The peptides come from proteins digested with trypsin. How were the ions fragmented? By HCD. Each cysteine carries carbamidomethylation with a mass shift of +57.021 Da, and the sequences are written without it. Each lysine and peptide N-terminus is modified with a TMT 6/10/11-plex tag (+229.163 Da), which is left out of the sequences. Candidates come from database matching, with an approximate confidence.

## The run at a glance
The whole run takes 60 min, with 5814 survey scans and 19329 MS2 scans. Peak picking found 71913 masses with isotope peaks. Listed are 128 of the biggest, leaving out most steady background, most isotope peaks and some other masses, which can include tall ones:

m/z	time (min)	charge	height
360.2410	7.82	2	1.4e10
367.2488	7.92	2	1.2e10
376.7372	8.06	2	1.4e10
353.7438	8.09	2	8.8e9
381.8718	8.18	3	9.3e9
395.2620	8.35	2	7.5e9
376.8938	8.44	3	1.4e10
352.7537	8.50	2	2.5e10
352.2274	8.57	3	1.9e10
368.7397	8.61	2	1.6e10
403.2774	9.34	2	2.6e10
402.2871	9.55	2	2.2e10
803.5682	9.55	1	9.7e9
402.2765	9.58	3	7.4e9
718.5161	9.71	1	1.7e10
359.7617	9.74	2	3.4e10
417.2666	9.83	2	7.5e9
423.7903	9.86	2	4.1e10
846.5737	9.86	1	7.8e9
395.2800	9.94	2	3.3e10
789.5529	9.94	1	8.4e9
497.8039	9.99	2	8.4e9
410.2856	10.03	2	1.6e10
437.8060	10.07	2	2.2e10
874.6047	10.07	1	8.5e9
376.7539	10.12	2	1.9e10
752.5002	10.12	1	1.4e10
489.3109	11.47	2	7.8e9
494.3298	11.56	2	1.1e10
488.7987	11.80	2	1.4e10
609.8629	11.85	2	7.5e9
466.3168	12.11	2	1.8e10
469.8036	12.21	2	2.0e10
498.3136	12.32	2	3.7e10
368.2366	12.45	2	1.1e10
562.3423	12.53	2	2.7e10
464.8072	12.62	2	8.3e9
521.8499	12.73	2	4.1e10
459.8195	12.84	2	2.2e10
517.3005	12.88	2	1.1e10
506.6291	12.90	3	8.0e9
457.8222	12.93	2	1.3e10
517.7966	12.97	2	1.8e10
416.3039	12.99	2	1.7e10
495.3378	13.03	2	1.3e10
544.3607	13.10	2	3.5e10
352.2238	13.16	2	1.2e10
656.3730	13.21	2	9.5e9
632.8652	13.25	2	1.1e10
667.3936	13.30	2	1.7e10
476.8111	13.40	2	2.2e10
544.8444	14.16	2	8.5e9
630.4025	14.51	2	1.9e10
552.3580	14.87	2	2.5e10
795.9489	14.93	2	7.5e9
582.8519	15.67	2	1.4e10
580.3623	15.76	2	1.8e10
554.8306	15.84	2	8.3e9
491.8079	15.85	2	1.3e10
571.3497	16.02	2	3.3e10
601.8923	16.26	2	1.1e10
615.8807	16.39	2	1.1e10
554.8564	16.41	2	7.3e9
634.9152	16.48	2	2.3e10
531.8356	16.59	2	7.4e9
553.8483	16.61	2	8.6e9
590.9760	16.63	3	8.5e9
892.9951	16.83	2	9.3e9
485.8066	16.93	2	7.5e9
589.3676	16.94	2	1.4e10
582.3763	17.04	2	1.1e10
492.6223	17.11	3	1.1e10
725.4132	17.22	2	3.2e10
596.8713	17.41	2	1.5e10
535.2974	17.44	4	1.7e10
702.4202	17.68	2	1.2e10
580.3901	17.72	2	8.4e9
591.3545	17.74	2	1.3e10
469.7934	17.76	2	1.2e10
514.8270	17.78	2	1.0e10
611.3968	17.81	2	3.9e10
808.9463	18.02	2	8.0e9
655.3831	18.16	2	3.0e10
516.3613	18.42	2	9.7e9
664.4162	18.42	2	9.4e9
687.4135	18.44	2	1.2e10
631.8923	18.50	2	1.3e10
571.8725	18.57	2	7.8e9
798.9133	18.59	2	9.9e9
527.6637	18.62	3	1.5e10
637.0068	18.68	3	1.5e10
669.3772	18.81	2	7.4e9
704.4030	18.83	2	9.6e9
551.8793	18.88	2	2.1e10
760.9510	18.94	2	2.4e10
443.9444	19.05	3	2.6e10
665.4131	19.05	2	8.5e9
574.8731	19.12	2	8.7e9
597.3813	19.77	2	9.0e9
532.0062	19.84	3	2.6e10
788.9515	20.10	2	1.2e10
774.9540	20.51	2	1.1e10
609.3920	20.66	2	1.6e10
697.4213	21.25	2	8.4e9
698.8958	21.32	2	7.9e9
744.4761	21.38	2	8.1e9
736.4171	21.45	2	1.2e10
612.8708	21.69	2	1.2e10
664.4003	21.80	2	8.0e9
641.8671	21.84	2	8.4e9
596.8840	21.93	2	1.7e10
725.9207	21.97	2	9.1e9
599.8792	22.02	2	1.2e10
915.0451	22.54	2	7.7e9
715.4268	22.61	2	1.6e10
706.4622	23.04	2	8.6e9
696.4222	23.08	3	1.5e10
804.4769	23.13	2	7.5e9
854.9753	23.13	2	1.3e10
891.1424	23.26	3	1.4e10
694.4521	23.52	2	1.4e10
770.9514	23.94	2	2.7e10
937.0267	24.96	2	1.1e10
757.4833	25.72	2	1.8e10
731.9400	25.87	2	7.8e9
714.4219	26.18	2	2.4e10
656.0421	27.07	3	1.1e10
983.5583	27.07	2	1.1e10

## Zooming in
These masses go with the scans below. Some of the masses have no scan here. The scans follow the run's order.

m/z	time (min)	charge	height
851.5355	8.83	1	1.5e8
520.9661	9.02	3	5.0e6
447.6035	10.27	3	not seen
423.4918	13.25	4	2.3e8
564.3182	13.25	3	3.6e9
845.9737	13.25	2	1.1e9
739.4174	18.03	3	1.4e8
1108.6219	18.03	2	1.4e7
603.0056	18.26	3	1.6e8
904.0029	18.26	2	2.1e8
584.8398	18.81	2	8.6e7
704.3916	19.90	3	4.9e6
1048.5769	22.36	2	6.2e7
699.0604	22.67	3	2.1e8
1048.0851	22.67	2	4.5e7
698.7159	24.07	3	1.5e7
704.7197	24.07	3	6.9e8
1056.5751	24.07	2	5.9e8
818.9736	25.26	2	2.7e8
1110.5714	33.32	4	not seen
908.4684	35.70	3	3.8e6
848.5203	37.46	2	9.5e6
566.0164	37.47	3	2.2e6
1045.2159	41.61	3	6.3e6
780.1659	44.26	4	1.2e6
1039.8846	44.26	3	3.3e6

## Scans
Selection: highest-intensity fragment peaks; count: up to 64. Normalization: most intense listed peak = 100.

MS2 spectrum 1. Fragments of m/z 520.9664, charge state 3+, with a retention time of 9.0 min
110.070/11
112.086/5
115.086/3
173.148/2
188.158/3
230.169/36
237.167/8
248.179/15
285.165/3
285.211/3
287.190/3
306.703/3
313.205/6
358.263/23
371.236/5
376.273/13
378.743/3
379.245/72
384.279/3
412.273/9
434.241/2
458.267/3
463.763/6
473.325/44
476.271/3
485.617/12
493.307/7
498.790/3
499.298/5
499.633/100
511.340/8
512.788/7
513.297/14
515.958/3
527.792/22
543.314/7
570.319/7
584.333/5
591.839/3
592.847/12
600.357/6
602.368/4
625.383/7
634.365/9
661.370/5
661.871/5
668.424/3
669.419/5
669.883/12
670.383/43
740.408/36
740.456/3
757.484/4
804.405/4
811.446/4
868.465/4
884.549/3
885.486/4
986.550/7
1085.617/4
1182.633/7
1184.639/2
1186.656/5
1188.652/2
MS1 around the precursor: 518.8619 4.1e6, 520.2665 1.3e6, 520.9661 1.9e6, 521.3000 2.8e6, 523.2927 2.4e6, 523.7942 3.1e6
Marked peaks:
  376.273 y1
  473.325 y2
  237.167 y2++
  757.484 y5
  379.245 y5++
  986.550 y7
  1085.617 y8
  543.314 y8++
  592.847 y9++
  476.271 b2
  804.405 b5
  358.263 y1-H2O
  306.703 y3-NH3++
  669.419 y4-NH3
  740.456 y5-NH3
  584.333 y9-NH3++
  412.273 b2-CH4SO
  511.340 b3-CH4SO
  625.383 b4-CH4SO
  740.408 b5-CH4SO
  811.446 b6-CH4SO
  868.465 b7-CH4SO
  499.633 precursor-CH4SO+++
  285.165 int AGR
  112.086 immonium R-NH3
  230.169 intact tag
Peptide call: M(ox)VVNDAGRPK
Assignment confidence: 99%
Also possible: n/a

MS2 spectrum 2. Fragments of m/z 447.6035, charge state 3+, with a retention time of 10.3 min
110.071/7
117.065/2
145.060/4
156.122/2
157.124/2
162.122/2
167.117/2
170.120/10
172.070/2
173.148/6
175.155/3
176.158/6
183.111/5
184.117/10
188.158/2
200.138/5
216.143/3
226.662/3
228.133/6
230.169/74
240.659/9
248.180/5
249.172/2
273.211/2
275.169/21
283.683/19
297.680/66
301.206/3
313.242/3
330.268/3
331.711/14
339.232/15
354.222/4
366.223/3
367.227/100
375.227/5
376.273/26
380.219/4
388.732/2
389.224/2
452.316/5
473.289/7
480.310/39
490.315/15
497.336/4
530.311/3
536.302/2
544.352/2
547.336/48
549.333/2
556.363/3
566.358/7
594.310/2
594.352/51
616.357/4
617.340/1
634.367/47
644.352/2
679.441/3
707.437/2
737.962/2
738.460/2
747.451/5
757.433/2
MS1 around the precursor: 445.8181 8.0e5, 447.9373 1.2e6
Marked peaks:
  376.273 y1
  490.315 y2
  547.336 y3
  634.367 y4
  747.451 y5
  367.227 b1
  184.117 b1++
  480.310 b2
  240.659 b2++
  594.352 b3
  297.680 b3++
  707.437 b4
  354.222 b4++
  473.289 y2-NH3
  530.311 y3-NH3
  616.357 y4-H2O
  617.340 y4-NH3
  388.732 b5-H2O++
  389.224 b5-NH3++
  339.232 a1
  452.316 a2
  566.358 a3
  679.441 a4
  117.065 int SG-CO
  145.060 int SG
  172.070 int GN
  200.138 int LN-CO
  228.133 int LN
  110.071 immonium H
  230.169 intact tag
Peptide call: HLNLSGNK
Assignment confidence: 99%
Also possible: n/a

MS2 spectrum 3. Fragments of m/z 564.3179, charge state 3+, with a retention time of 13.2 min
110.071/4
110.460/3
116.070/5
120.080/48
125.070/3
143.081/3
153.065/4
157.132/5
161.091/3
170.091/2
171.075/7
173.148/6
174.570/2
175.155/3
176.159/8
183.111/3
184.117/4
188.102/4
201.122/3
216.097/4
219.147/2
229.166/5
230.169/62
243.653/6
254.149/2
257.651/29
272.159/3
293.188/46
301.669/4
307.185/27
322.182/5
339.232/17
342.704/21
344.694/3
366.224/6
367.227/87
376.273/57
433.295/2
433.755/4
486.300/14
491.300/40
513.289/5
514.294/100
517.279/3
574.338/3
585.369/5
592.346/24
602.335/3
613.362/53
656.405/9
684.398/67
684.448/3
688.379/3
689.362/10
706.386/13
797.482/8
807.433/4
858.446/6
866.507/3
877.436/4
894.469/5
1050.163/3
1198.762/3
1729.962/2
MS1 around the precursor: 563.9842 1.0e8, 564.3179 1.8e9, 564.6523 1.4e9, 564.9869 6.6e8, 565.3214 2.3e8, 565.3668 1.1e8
Marked peaks:
  376.273 y1
  491.300 y2
  592.346 y3
  706.386 y4
  807.433 y5
  894.469 y6
  367.227 b1
  184.117 b1++
  514.294 b2
  257.651 b2++
  613.362 b3
  307.185 b3++
  684.398 b4
  342.704 b4++
  797.482 b5
  574.338 y3-H2O
  688.379 y4-H2O
  689.362 y4-NH3
  344.694 y4-H2O++
  877.436 y6-NH3
  866.507 b6-H2O
  433.755 b6-H2O++
  339.232 a1
  486.300 a2
  585.369 a3
  656.405 a4
  183.111 int LS-H2O
  188.102 int TN-CO
  201.122 int LS
  216.097 int TN
  254.149 int ALS-H2O
  272.159 int ALS
  110.071 immonium H
  120.080 immonium F
  230.169 intact tag
Peptide call: HFVALSTNTDK
Assignment confidence: 99%
Also possible: n/a

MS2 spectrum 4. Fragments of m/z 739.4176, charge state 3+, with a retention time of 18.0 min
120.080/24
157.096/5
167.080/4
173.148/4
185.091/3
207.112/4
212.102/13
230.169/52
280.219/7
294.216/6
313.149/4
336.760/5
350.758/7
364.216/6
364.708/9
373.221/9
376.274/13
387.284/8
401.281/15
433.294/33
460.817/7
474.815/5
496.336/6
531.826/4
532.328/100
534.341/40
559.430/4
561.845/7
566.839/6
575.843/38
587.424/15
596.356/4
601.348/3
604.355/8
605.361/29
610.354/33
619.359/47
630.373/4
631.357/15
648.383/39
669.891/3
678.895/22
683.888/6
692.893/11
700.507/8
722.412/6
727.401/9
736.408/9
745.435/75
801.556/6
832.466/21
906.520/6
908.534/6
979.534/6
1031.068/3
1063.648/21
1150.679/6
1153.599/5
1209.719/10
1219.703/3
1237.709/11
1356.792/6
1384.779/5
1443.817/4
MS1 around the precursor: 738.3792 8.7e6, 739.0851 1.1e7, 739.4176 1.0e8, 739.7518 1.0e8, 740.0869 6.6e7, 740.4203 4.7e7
Marked peaks:
  376.274 y1
  433.294 y2
  534.341 y3
  648.383 y4
  745.435 y5
  373.221 y5++
  832.466 y6
  979.534 y7
  1153.599 y9
  587.424 b1
  294.216 b1++
  700.507 b2
  350.758 b2++
  801.556 b3
  401.281 b3++
  474.815 b4++
  1063.648 b5
  532.328 b5++
  1150.679 b6
  575.843 b6++
  1237.709 b7
  619.359 b7++
  1384.779 b8
  692.893 b8++
  736.408 b9++
  630.373 y4-H2O
  631.357 y4-NH3
  364.216 y5-H2O++
  364.708 y5-NH3++
  566.839 b6-H2O++
  1219.703 b7-H2O
  610.354 b7-H2O++
  683.888 b8-H2O++
  727.401 b9-H2O++
  559.430 a1
  1209.719 a7
  1356.792 a8
  157.096 int SP-CO
  167.080 int SP-H2O
  185.091 int SP
  212.102 int PN
  313.149 int PNT
  120.080 immonium F
  230.169 intact tag
Peptide call: KLTFDSSFSPNTGK
Assignment confidence: 99%
Also possible: n/a

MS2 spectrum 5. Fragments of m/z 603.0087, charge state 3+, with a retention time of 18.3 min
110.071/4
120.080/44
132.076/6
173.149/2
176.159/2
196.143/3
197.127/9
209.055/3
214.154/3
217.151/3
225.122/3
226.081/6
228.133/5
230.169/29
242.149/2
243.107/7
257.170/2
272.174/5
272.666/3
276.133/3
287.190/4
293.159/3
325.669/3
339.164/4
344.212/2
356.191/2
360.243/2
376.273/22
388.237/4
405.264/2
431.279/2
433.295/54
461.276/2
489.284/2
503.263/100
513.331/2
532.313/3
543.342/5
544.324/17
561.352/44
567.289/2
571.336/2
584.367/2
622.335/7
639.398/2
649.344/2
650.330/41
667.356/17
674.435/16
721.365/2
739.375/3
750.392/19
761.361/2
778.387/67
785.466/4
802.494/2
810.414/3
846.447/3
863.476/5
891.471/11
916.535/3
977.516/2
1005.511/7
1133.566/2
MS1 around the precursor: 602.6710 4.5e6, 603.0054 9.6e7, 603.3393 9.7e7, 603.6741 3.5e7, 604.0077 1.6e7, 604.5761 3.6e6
Marked peaks:
  376.273 y1
  433.295 y2
  217.151 y2++
  561.352 y3
  674.435 y4
  802.494 y5
  916.535 y6
  287.190 b1
  388.237 b2
  503.263 b3
  650.330 b4
  778.387 b5
  891.471 b6
  1005.511 b7
  1133.566 b8
  543.342 y3-H2O
  544.324 y3-NH3
  272.666 y3-NH3++
  785.466 y5-NH3
  761.361 b5-NH3
  360.243 a2
  622.335 a4
  750.392 a5
  863.476 a6
  977.516 a7
  214.154 int QL-CO
  228.133 int LN
  242.149 int QL
  243.107 int NQ
  276.133 int FQ
  356.191 int QLN
  120.080 immonium F
  230.169 intact tag
Peptide call: GTDFQLNQLQGK
Assignment confidence: 90%
Also possible: n/a

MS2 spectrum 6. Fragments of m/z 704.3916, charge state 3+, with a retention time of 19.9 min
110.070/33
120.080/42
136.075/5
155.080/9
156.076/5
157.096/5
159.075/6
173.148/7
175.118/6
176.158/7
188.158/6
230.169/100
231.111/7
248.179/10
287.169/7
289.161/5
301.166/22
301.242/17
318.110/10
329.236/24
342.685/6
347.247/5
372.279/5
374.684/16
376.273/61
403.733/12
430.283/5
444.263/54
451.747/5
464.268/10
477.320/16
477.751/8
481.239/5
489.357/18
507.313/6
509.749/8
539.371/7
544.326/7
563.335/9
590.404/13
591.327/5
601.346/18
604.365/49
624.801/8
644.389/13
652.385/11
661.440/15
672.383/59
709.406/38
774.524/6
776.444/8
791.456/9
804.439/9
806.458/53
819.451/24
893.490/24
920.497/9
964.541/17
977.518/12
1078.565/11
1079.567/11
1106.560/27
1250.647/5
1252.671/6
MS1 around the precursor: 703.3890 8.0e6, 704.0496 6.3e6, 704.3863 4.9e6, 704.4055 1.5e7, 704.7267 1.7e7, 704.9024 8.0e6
Marked peaks:
  376.273 y1
  477.320 y2
  590.404 y3
  661.440 y4
  774.524 y5
  464.268 b2
  301.166 b3++
  374.684 b4++
  481.239 b6++
  509.749 b7++
  624.801 b9-H2O++
  110.070 immonium H
  120.080 immonium F
  136.075 immonium Y
  230.169 intact tag
Peptide call: YAHM(ox)VNGFTALALTK
Assignment confidence: 99%
Also possible: n/a
Apparently also in the isolation window: VDFNVPMK/2 at m/z 704.40, with b2 444.263, y2 507.313, b3 591.327, y3 604.365, b5 804.439, y6 964.541, y7 1079.567

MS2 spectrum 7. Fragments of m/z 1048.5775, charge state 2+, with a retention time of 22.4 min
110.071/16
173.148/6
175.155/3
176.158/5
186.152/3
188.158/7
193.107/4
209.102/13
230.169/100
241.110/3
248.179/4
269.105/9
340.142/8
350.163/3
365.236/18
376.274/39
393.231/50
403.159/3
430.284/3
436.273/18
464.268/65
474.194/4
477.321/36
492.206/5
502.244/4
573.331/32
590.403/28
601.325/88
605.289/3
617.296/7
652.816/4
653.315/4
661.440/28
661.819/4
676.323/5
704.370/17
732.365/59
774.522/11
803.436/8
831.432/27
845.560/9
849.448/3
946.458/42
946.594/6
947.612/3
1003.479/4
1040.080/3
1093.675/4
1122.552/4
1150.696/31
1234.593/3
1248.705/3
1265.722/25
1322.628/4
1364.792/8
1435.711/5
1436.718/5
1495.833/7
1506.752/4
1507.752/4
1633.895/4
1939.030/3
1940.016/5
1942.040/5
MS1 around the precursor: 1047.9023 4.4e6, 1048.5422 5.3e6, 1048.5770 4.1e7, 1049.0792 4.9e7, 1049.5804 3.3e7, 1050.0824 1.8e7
Compared with scan 6, the neutral mass is about 15.01 Da lighter. Recurring here: scan 6's b2, y1, y2, y3, y4 and y5. Moved by the same mass, divided by the ion's charge: that scan's b7++ to 502.244.
Marked peaks:
  376.274 y1
  477.321 y2
  590.403 y3
  661.440 y4
  774.522 y5
  845.560 y6
  1093.675 y8
  1150.696 y9
  1265.722 y10
  1364.792 y11
  1495.833 y12
  393.231 b1
  464.268 b2
  601.325 b3
  732.365 b4
  831.432 b5
  946.458 b6
  1003.479 b7
  502.244 b7++
  1322.628 b10
  661.819 b10++
  1435.711 b11
  1506.752 b12
  1248.705 y10-NH3
  617.296 b9-H2O++
  652.816 b10-H2O++
  365.236 a1
  436.273 a2
  573.331 a3
  704.370 a4
  803.436 a5
  209.102 int AH
  241.110 int HM-CO
  269.105 int HM
  340.142 int AHM
  403.159 int MVN(deam)G
  110.071 immonium H
  230.169 intact tag
  653.315 b10-H2O++ isotope
  1436.718 b11 isotope
  1507.752 b12 isotope
Peptide call: YAHMVN(deam)GFTALALTK
Assignment confidence: 99%
Also possible: n/a

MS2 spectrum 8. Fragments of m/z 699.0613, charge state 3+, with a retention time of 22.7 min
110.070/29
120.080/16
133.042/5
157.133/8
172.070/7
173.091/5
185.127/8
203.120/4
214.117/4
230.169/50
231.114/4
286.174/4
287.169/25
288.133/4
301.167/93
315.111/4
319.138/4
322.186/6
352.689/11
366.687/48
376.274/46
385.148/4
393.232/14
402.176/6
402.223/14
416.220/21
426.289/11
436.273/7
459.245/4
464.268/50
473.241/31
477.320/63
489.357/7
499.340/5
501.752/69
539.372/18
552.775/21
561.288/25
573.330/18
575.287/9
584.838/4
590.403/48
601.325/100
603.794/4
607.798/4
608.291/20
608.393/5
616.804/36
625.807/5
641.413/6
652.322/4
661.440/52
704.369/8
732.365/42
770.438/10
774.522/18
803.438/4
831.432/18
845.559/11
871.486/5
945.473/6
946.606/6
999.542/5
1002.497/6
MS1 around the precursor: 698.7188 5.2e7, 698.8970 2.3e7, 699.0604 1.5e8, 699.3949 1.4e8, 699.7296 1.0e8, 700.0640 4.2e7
Relative to scan 7, this peptide measures about 0.98 Da lighter. The peaks in common include scan 7's b4, b5, y1, y2, y3, y4, y5 and y6. Moved by the same mass, divided by the ion's charge: that scan's b6 to 945.473, b7 to 1002.497, b7++ to 501.752.
Marked peaks:
  376.274 y1
  477.320 y2
  590.403 y3
  661.440 y4
  774.522 y5
  845.559 y6
  946.606 y7
  393.232 b1
  464.268 b2
  601.325 b3
  301.167 b3++
  732.365 b4
  366.687 b4++
  831.432 b5
  416.220 b5++
  945.473 b6
  473.241 b6++
  1002.497 b7
  501.752 b7++
  575.287 b8++
  625.807 b9++
  616.804 b9-H2O++
  652.322 b10-H2O++
  436.273 a2
  573.330 a3
  704.369 a4
  803.438 a5
  157.133 int AL-CO
  172.070 int NG
  173.091 int TA
  185.127 int AL
  203.120 int MV-CO
  214.117 int VN
  231.114 int MV
  286.174 int TAL
  319.138 int NGF
  402.176 int MVNG
  110.070 immonium H
  120.080 immonium F
  230.169 intact tag
Peptide call: YAHMVNGFTALALTK
Assignment confidence: 99%
Also possible: n/a

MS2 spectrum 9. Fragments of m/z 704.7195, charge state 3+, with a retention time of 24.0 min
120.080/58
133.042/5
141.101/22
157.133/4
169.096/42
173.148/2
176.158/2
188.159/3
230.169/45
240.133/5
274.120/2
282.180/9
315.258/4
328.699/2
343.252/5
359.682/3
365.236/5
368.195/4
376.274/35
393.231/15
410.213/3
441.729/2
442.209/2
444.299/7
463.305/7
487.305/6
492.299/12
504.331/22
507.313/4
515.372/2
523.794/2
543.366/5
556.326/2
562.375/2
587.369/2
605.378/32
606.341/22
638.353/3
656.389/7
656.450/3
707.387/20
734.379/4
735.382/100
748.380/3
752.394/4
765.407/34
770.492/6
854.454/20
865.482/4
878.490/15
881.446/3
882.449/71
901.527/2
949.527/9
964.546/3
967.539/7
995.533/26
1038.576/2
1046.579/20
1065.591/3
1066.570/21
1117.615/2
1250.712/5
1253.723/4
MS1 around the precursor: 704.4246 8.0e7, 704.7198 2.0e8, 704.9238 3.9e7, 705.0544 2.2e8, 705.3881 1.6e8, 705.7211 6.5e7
Marked peaks:
  376.274 y1
  504.331 y2
  605.378 y3
  765.407 y4
  878.490 y5
  949.527 y6
  1046.579 y7
  523.794 y7++
  1117.615 y8
  393.231 b1
  492.299 b2
  606.341 b3
  735.382 b4
  882.449 b5
  995.533 b6
  1066.570 b7
  487.305 y2-NH3
  587.369 y3-H2O
  748.380 y4-NH3
  365.236 a1
  707.387 a4
  854.454 a5
  967.539 a6
  1038.576 a7
  141.101 int AP-CO
  169.096 int AP
  240.133 int APA
  274.120 int LC
  282.180 int LAP
  442.209 int PALC
  120.080 immonium F
  133.042 immonium C(cam)
  230.169 intact tag
Peptide call: YVNEFLAPALCTQK
Assignment confidence: 99%
Also possible: n/a
Apparently also in the isolation window: LTVLNMMK/2 at m/z 704.42, with b2 444.299, y2 507.313, b3 543.366, y3 638.353, b4 656.450, y4 752.394, b5 770.492, y5 865.482, b6 901.527, y6 964.546, y7 1065.591

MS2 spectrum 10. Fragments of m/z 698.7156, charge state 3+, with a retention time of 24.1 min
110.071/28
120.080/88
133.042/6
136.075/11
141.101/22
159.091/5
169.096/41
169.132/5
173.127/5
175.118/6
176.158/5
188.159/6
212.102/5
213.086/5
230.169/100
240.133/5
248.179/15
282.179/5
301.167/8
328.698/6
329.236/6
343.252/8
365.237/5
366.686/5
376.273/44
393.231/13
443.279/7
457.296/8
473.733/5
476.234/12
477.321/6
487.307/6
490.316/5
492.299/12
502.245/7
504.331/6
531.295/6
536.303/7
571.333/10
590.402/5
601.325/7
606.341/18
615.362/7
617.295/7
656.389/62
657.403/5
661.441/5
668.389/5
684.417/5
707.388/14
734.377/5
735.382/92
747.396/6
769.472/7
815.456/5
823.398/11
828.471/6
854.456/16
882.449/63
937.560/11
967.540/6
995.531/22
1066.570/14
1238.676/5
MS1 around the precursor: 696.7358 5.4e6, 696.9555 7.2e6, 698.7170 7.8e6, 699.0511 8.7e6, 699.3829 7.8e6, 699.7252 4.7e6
Against scan 9, this peptide measures about 18.01 Da lighter. Recurring here: scan 9's b2, b3, b4, b5, b6, b7, y1 and y2. Moved by the same mass: that scan's y4 to 747.396.
Marked peaks:
  376.273 y1
  504.331 y2
  747.396 y4
  393.231 b1
  492.299 b2
  606.341 b3
  735.382 b4
  882.449 b5
  995.531 b6
  1066.570 b7
  487.307 y2-NH3
  365.237 a1
  707.388 a4
  854.456 a5
  967.540 a6
  141.101 int AP-CO
  169.096 int AP
  212.102 int T(-h2o)Q
  240.133 int APA
  282.179 int LAP
  120.080 immonium F
  133.042 immonium C(cam)
  136.075 immonium Y
  230.169 intact tag
Peptide call: YVNEFLAPALCT(-h2o)QK
Assignment confidence: 85%
Also possible: n/a

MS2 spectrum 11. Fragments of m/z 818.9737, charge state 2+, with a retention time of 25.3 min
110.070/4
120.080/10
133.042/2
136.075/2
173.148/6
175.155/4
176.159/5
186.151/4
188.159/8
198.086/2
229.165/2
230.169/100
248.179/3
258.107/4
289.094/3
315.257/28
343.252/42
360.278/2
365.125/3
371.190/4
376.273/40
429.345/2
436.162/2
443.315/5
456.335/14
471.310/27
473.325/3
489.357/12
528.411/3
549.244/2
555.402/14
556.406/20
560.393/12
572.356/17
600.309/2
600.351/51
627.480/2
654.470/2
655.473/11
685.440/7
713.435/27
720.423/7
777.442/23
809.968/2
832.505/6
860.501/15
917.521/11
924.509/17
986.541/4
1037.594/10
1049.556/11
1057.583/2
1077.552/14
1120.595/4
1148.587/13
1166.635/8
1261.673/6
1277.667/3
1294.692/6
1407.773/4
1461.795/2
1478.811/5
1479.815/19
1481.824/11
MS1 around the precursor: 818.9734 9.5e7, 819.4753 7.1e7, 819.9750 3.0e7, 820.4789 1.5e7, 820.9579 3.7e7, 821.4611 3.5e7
Marked peaks:
  376.273 y1
  489.357 y2
  560.393 y3
  720.423 y4
  777.442 y5
  924.509 y6
  1037.594 y7
  1166.635 y8
  1294.692 y9
  343.252 b1
  471.310 b2
  600.351 b3
  713.435 b4
  860.501 b5
  917.521 b6
  1077.552 b7
  1148.587 b8
  1261.673 b9
  1277.667 y9-NH3
  315.257 a1
  443.315 a2
  572.356 a3
  685.440 a4
  832.505 a5
  1049.556 a7
  1120.595 a8
  809.968 precursor-H2O++
  258.107 int QE
  289.094 int GCA
  365.125 int FGC
  371.190 int QEL
  436.162 int FGCA
  120.080 immonium F
  133.042 immonium C(cam)
  230.169 intact tag
Peptide call: LQELFGCAIK
Assignment confidence: 99%
Also possible: n/a

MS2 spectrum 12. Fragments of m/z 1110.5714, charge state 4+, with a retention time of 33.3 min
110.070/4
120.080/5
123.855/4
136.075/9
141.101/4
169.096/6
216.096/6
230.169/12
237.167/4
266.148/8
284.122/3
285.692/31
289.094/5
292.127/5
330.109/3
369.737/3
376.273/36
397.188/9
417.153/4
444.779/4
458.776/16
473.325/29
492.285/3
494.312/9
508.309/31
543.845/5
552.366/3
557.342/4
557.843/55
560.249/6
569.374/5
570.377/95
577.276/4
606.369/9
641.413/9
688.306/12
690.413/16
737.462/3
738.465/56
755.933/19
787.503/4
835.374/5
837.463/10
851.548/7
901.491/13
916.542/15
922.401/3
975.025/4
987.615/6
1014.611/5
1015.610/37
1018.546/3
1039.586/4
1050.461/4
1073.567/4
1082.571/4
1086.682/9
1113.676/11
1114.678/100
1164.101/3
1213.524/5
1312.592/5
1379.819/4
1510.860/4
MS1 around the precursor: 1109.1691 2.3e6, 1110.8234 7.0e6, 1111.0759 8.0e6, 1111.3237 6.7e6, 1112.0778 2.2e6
Marked peaks:
  376.273 y1
  473.325 y2
  237.167 y2++
  570.377 y3
  285.692 y3++
  641.413 y4
  738.465 y5
  369.737 y5++
  851.548 y6
  787.503 b3
  916.542 b4
  458.776 b4++
  1015.610 b5
  508.309 b5++
  1114.678 b6
  557.843 b6++
  606.369 b7++
  1379.819 b9
  690.413 b9++
  1510.860 b10
  755.933 b10++
  837.463 b11++
  901.491 b12++
  975.025 b13++
  1018.546 b14++
  1082.571 b15++
  1164.101 b16++
  552.366 y3-H2O
  1073.567 b15-H2O++
  987.615 a5
  1086.682 a6
  141.101 int PA-CO
  169.096 int PA
  216.096 int SQ
  266.148 int PPA
  289.094 int CQ
  292.127 int YQ
  397.188 int PPAM
  417.153 int CQQ
  560.249 int PPAMY
  688.306 int PPAMYQ
  120.080 immonium F
  136.075 immonium Y
  230.169 intact tag
Peptide call: KAEEVVPPAMYQFSQYVCQQTGLEMSQLPAPPK
Assignment confidence: 99%
Also possible: n/a

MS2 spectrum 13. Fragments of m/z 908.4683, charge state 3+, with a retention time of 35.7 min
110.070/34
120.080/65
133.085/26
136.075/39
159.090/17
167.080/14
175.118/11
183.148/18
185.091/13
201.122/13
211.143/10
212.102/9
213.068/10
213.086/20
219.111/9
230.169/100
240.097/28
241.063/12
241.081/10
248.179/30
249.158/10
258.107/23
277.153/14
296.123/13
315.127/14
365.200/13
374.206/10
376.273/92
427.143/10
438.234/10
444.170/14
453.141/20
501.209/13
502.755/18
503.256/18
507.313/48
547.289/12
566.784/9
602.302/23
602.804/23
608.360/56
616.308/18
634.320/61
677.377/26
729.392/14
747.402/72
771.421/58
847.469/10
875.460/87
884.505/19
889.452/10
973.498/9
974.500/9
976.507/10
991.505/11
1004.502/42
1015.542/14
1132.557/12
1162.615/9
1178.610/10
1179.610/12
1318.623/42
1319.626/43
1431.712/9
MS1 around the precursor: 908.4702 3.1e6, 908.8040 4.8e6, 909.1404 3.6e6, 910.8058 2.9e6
Marked peaks:
  376.273 y1
  507.313 y2
  608.360 y3
  771.421 y4
  884.505 y5
  1015.542 y6
  1178.610 y7
  547.289 b3
  634.320 b4
  747.402 b5
  875.460 b6
  1004.502 b7
  1132.557 b8
  1318.623 b10
  1431.712 b11
  616.308 b4-H2O
  729.392 b5-H2O
  847.469 a6
  976.507 a7
  201.122 int SL
  240.097 int QE-H2O
  249.158 int LY-CO
  258.107 int QE
  277.153 int LY
  315.127 int QAD
  444.170 int EQAD
  136.075 immonium Y
  230.169 intact tag
  1179.610 y7 isotope
  1319.626 b10 isotope
Peptide call: ETSSLQEQADILYMLYTMK via the M+1 peak
Assignment confidence: 99%
Also possible: n/a

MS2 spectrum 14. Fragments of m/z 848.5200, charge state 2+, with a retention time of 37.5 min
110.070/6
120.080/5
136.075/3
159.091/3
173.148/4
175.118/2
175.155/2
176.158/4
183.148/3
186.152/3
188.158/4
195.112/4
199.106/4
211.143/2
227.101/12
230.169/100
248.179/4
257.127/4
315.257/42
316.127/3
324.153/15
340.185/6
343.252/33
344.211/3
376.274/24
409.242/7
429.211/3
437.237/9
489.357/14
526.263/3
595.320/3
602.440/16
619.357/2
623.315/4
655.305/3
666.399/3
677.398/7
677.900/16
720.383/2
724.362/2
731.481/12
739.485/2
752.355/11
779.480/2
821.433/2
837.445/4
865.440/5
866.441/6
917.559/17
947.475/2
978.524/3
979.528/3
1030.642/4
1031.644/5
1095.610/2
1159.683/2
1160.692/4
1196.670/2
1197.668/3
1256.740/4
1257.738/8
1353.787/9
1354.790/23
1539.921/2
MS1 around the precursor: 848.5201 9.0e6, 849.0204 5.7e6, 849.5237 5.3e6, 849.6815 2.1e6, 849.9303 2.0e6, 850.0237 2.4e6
Marked peaks:
  376.274 y1
  489.357 y2
  602.440 y3
  731.481 y4
  917.559 y5
  1030.642 y6
  1159.683 y7
  1256.740 y8
  1353.787 y9
  677.398 y9++
  343.252 b1
  666.399 b4
  779.480 b5
  315.257 a1
  324.153 int PPE
  340.185 int PEI
  429.211 int EIW
  437.237 int PPEI
  526.263 int PEIW
  623.315 int PPEIW
  655.305 int PEIWE
  752.355 int PPEIWE
  159.091 immonium W
  230.169 intact tag
Peptide call: IPPEIWELLK
Assignment confidence: 99%
Also possible: n/a

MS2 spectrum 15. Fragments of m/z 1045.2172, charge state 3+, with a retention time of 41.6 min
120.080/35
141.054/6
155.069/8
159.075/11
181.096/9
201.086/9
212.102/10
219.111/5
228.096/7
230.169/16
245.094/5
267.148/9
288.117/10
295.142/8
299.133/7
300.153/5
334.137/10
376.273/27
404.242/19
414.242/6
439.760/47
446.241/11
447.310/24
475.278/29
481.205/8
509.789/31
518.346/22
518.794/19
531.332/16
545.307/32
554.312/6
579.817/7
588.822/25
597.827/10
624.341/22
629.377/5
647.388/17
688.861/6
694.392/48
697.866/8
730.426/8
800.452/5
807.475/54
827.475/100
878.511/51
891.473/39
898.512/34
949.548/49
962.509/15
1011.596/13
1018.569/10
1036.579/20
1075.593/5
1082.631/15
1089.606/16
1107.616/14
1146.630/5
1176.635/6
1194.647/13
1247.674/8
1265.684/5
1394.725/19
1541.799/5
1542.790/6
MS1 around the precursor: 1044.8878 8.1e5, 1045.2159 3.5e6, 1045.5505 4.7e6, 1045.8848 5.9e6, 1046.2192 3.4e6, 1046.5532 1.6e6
Marked peaks:
  376.273 y1
  447.310 y2
  518.346 y3
  647.388 y4
  891.473 y6
  446.241 y6++
  962.509 y7
  1075.593 y8
  1146.630 y9
  531.332 b3
  694.392 b4
  807.475 b5
  878.511 b6
  949.548 b7
  1036.579 b8
  1107.616 b9
  1194.647 b10
  1265.684 b11
  1394.725 b12
  1541.799 b13
  629.377 y4-H2O
  730.426 y5-CH4SO
  827.475 y6-CH4SO
  414.242 y6-CH4SO++
  898.512 y7-CH4SO
  1011.596 y8-CH4SO
  1082.631 y9-CH4SO
  1018.569 b8-H2O
  1089.606 b9-H2O
  1176.635 b10-H2O
  1247.674 b11-H2O
  159.075 int AS
  201.086 int AE
  219.111 int FA
  245.094 int PM(ox)
  267.148 int FF-CO
  288.117 int SAE
  295.142 int FF
  300.153 int ADI
  334.137 int FAD
  481.205 int FFAD
  120.080 immonium F
  230.169 intact tag
  1542.790 b13 isotope
Peptide call: TSLYLAASASAEFFADIALAPM(ox)EAAK
Assignment confidence: 99%
Also possible: n/a

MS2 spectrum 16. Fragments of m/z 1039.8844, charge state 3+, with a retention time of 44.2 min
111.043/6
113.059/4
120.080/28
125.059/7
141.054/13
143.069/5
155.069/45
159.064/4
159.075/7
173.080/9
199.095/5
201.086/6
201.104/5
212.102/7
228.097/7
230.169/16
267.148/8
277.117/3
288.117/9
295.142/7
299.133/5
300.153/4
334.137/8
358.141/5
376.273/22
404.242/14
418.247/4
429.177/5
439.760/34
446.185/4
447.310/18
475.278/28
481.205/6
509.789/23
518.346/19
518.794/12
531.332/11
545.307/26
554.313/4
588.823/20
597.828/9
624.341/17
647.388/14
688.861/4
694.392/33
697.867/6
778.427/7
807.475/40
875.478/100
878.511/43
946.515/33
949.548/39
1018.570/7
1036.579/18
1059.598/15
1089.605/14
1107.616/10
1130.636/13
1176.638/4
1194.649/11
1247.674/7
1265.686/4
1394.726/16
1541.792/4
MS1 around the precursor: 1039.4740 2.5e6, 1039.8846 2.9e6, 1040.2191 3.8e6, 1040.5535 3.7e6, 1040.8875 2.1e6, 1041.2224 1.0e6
Compared with scan 15, this peptide measures about 16.00 Da lighter. Recurring here: scan 15's b10, b11, b12, b13, y1, y2, y3 and y4. Shifted by that mass: that scan's y6 to 875.478, y7 to 946.515, y8 to 1059.598, y9 to 1130.636.
Marked peaks:
  376.273 y1
  447.310 y2
  518.346 y3
  647.388 y4
  778.427 y5
  875.478 y6
  946.515 y7
  1059.598 y8
  1130.636 y9
  418.247 b2
  531.332 b3
  694.392 b4
  807.475 b5
  878.511 b6
  949.548 b7
  1036.579 b8
  1107.616 b9
  1194.649 b10
  1265.686 b11
  1394.726 b12
  1541.792 b13
  1018.570 b8-H2O
  1089.605 b9-H2O
  1176.638 b10-H2O
  1247.674 b11-H2O
  159.075 int AS
  201.086 int AE
  267.148 int FF-CO
  277.117 int EF
  288.117 int SAE
  295.142 int FF
  300.153 int ADI
  334.137 int FAD
  358.141 int PME
  429.177 int APME
  481.205 int FFAD
  120.080 immonium F
  230.169 intact tag
Peptide call: TSLYLAASASAEFFADIALAPMEAAK
Assignment confidence: 99%
Also possible: n/a

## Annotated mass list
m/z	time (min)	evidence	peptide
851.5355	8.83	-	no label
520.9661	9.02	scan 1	M(ox)VVNDAGRPK
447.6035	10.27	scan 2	HLNLSGNK
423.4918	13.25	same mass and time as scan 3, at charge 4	HFVALSTNTDK
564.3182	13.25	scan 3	HFVALSTNTDK
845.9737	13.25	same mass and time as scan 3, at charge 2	HFVALSTNTDK
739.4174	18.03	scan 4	KLTFDSSFSPNTGK
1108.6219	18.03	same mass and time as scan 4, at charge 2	KLTFDSSFSPNTGK
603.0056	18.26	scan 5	GTDFQLNQLQGK
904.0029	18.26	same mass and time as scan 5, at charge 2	GTDFQLNQLQGK
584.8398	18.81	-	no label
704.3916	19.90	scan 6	YAHM(ox)VNGFTALALTK
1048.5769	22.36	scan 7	YAHMVN(deam)GFTALALTK
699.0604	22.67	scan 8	YAHMVNGFTALALTK
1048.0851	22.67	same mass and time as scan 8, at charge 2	YAHMVNGFTALALTK
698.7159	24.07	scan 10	YVNEFLAPALCT(-h2o)QK
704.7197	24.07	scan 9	YVNEFLAPALCTQK
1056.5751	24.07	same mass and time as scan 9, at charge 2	YVNEFLAPALCTQK
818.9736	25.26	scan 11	LQELFGCAIK
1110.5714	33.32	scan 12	KAEEVVPPAMYQFSQYVCQQTGLEMSQLPAPPK
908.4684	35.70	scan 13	ETSSLQEQADILYMLYTMK via the M+1 peak
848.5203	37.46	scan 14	IPPEIWELLK
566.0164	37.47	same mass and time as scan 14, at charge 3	IPPEIWELLK
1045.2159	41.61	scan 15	TSLYLAASASAEFFADIALAPM(ox)EAAK
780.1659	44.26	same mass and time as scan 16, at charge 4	TSLYLAASASAEFFADIALAPMEAAK
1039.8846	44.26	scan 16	TSLYLAASASAEFFADIALAPMEAAK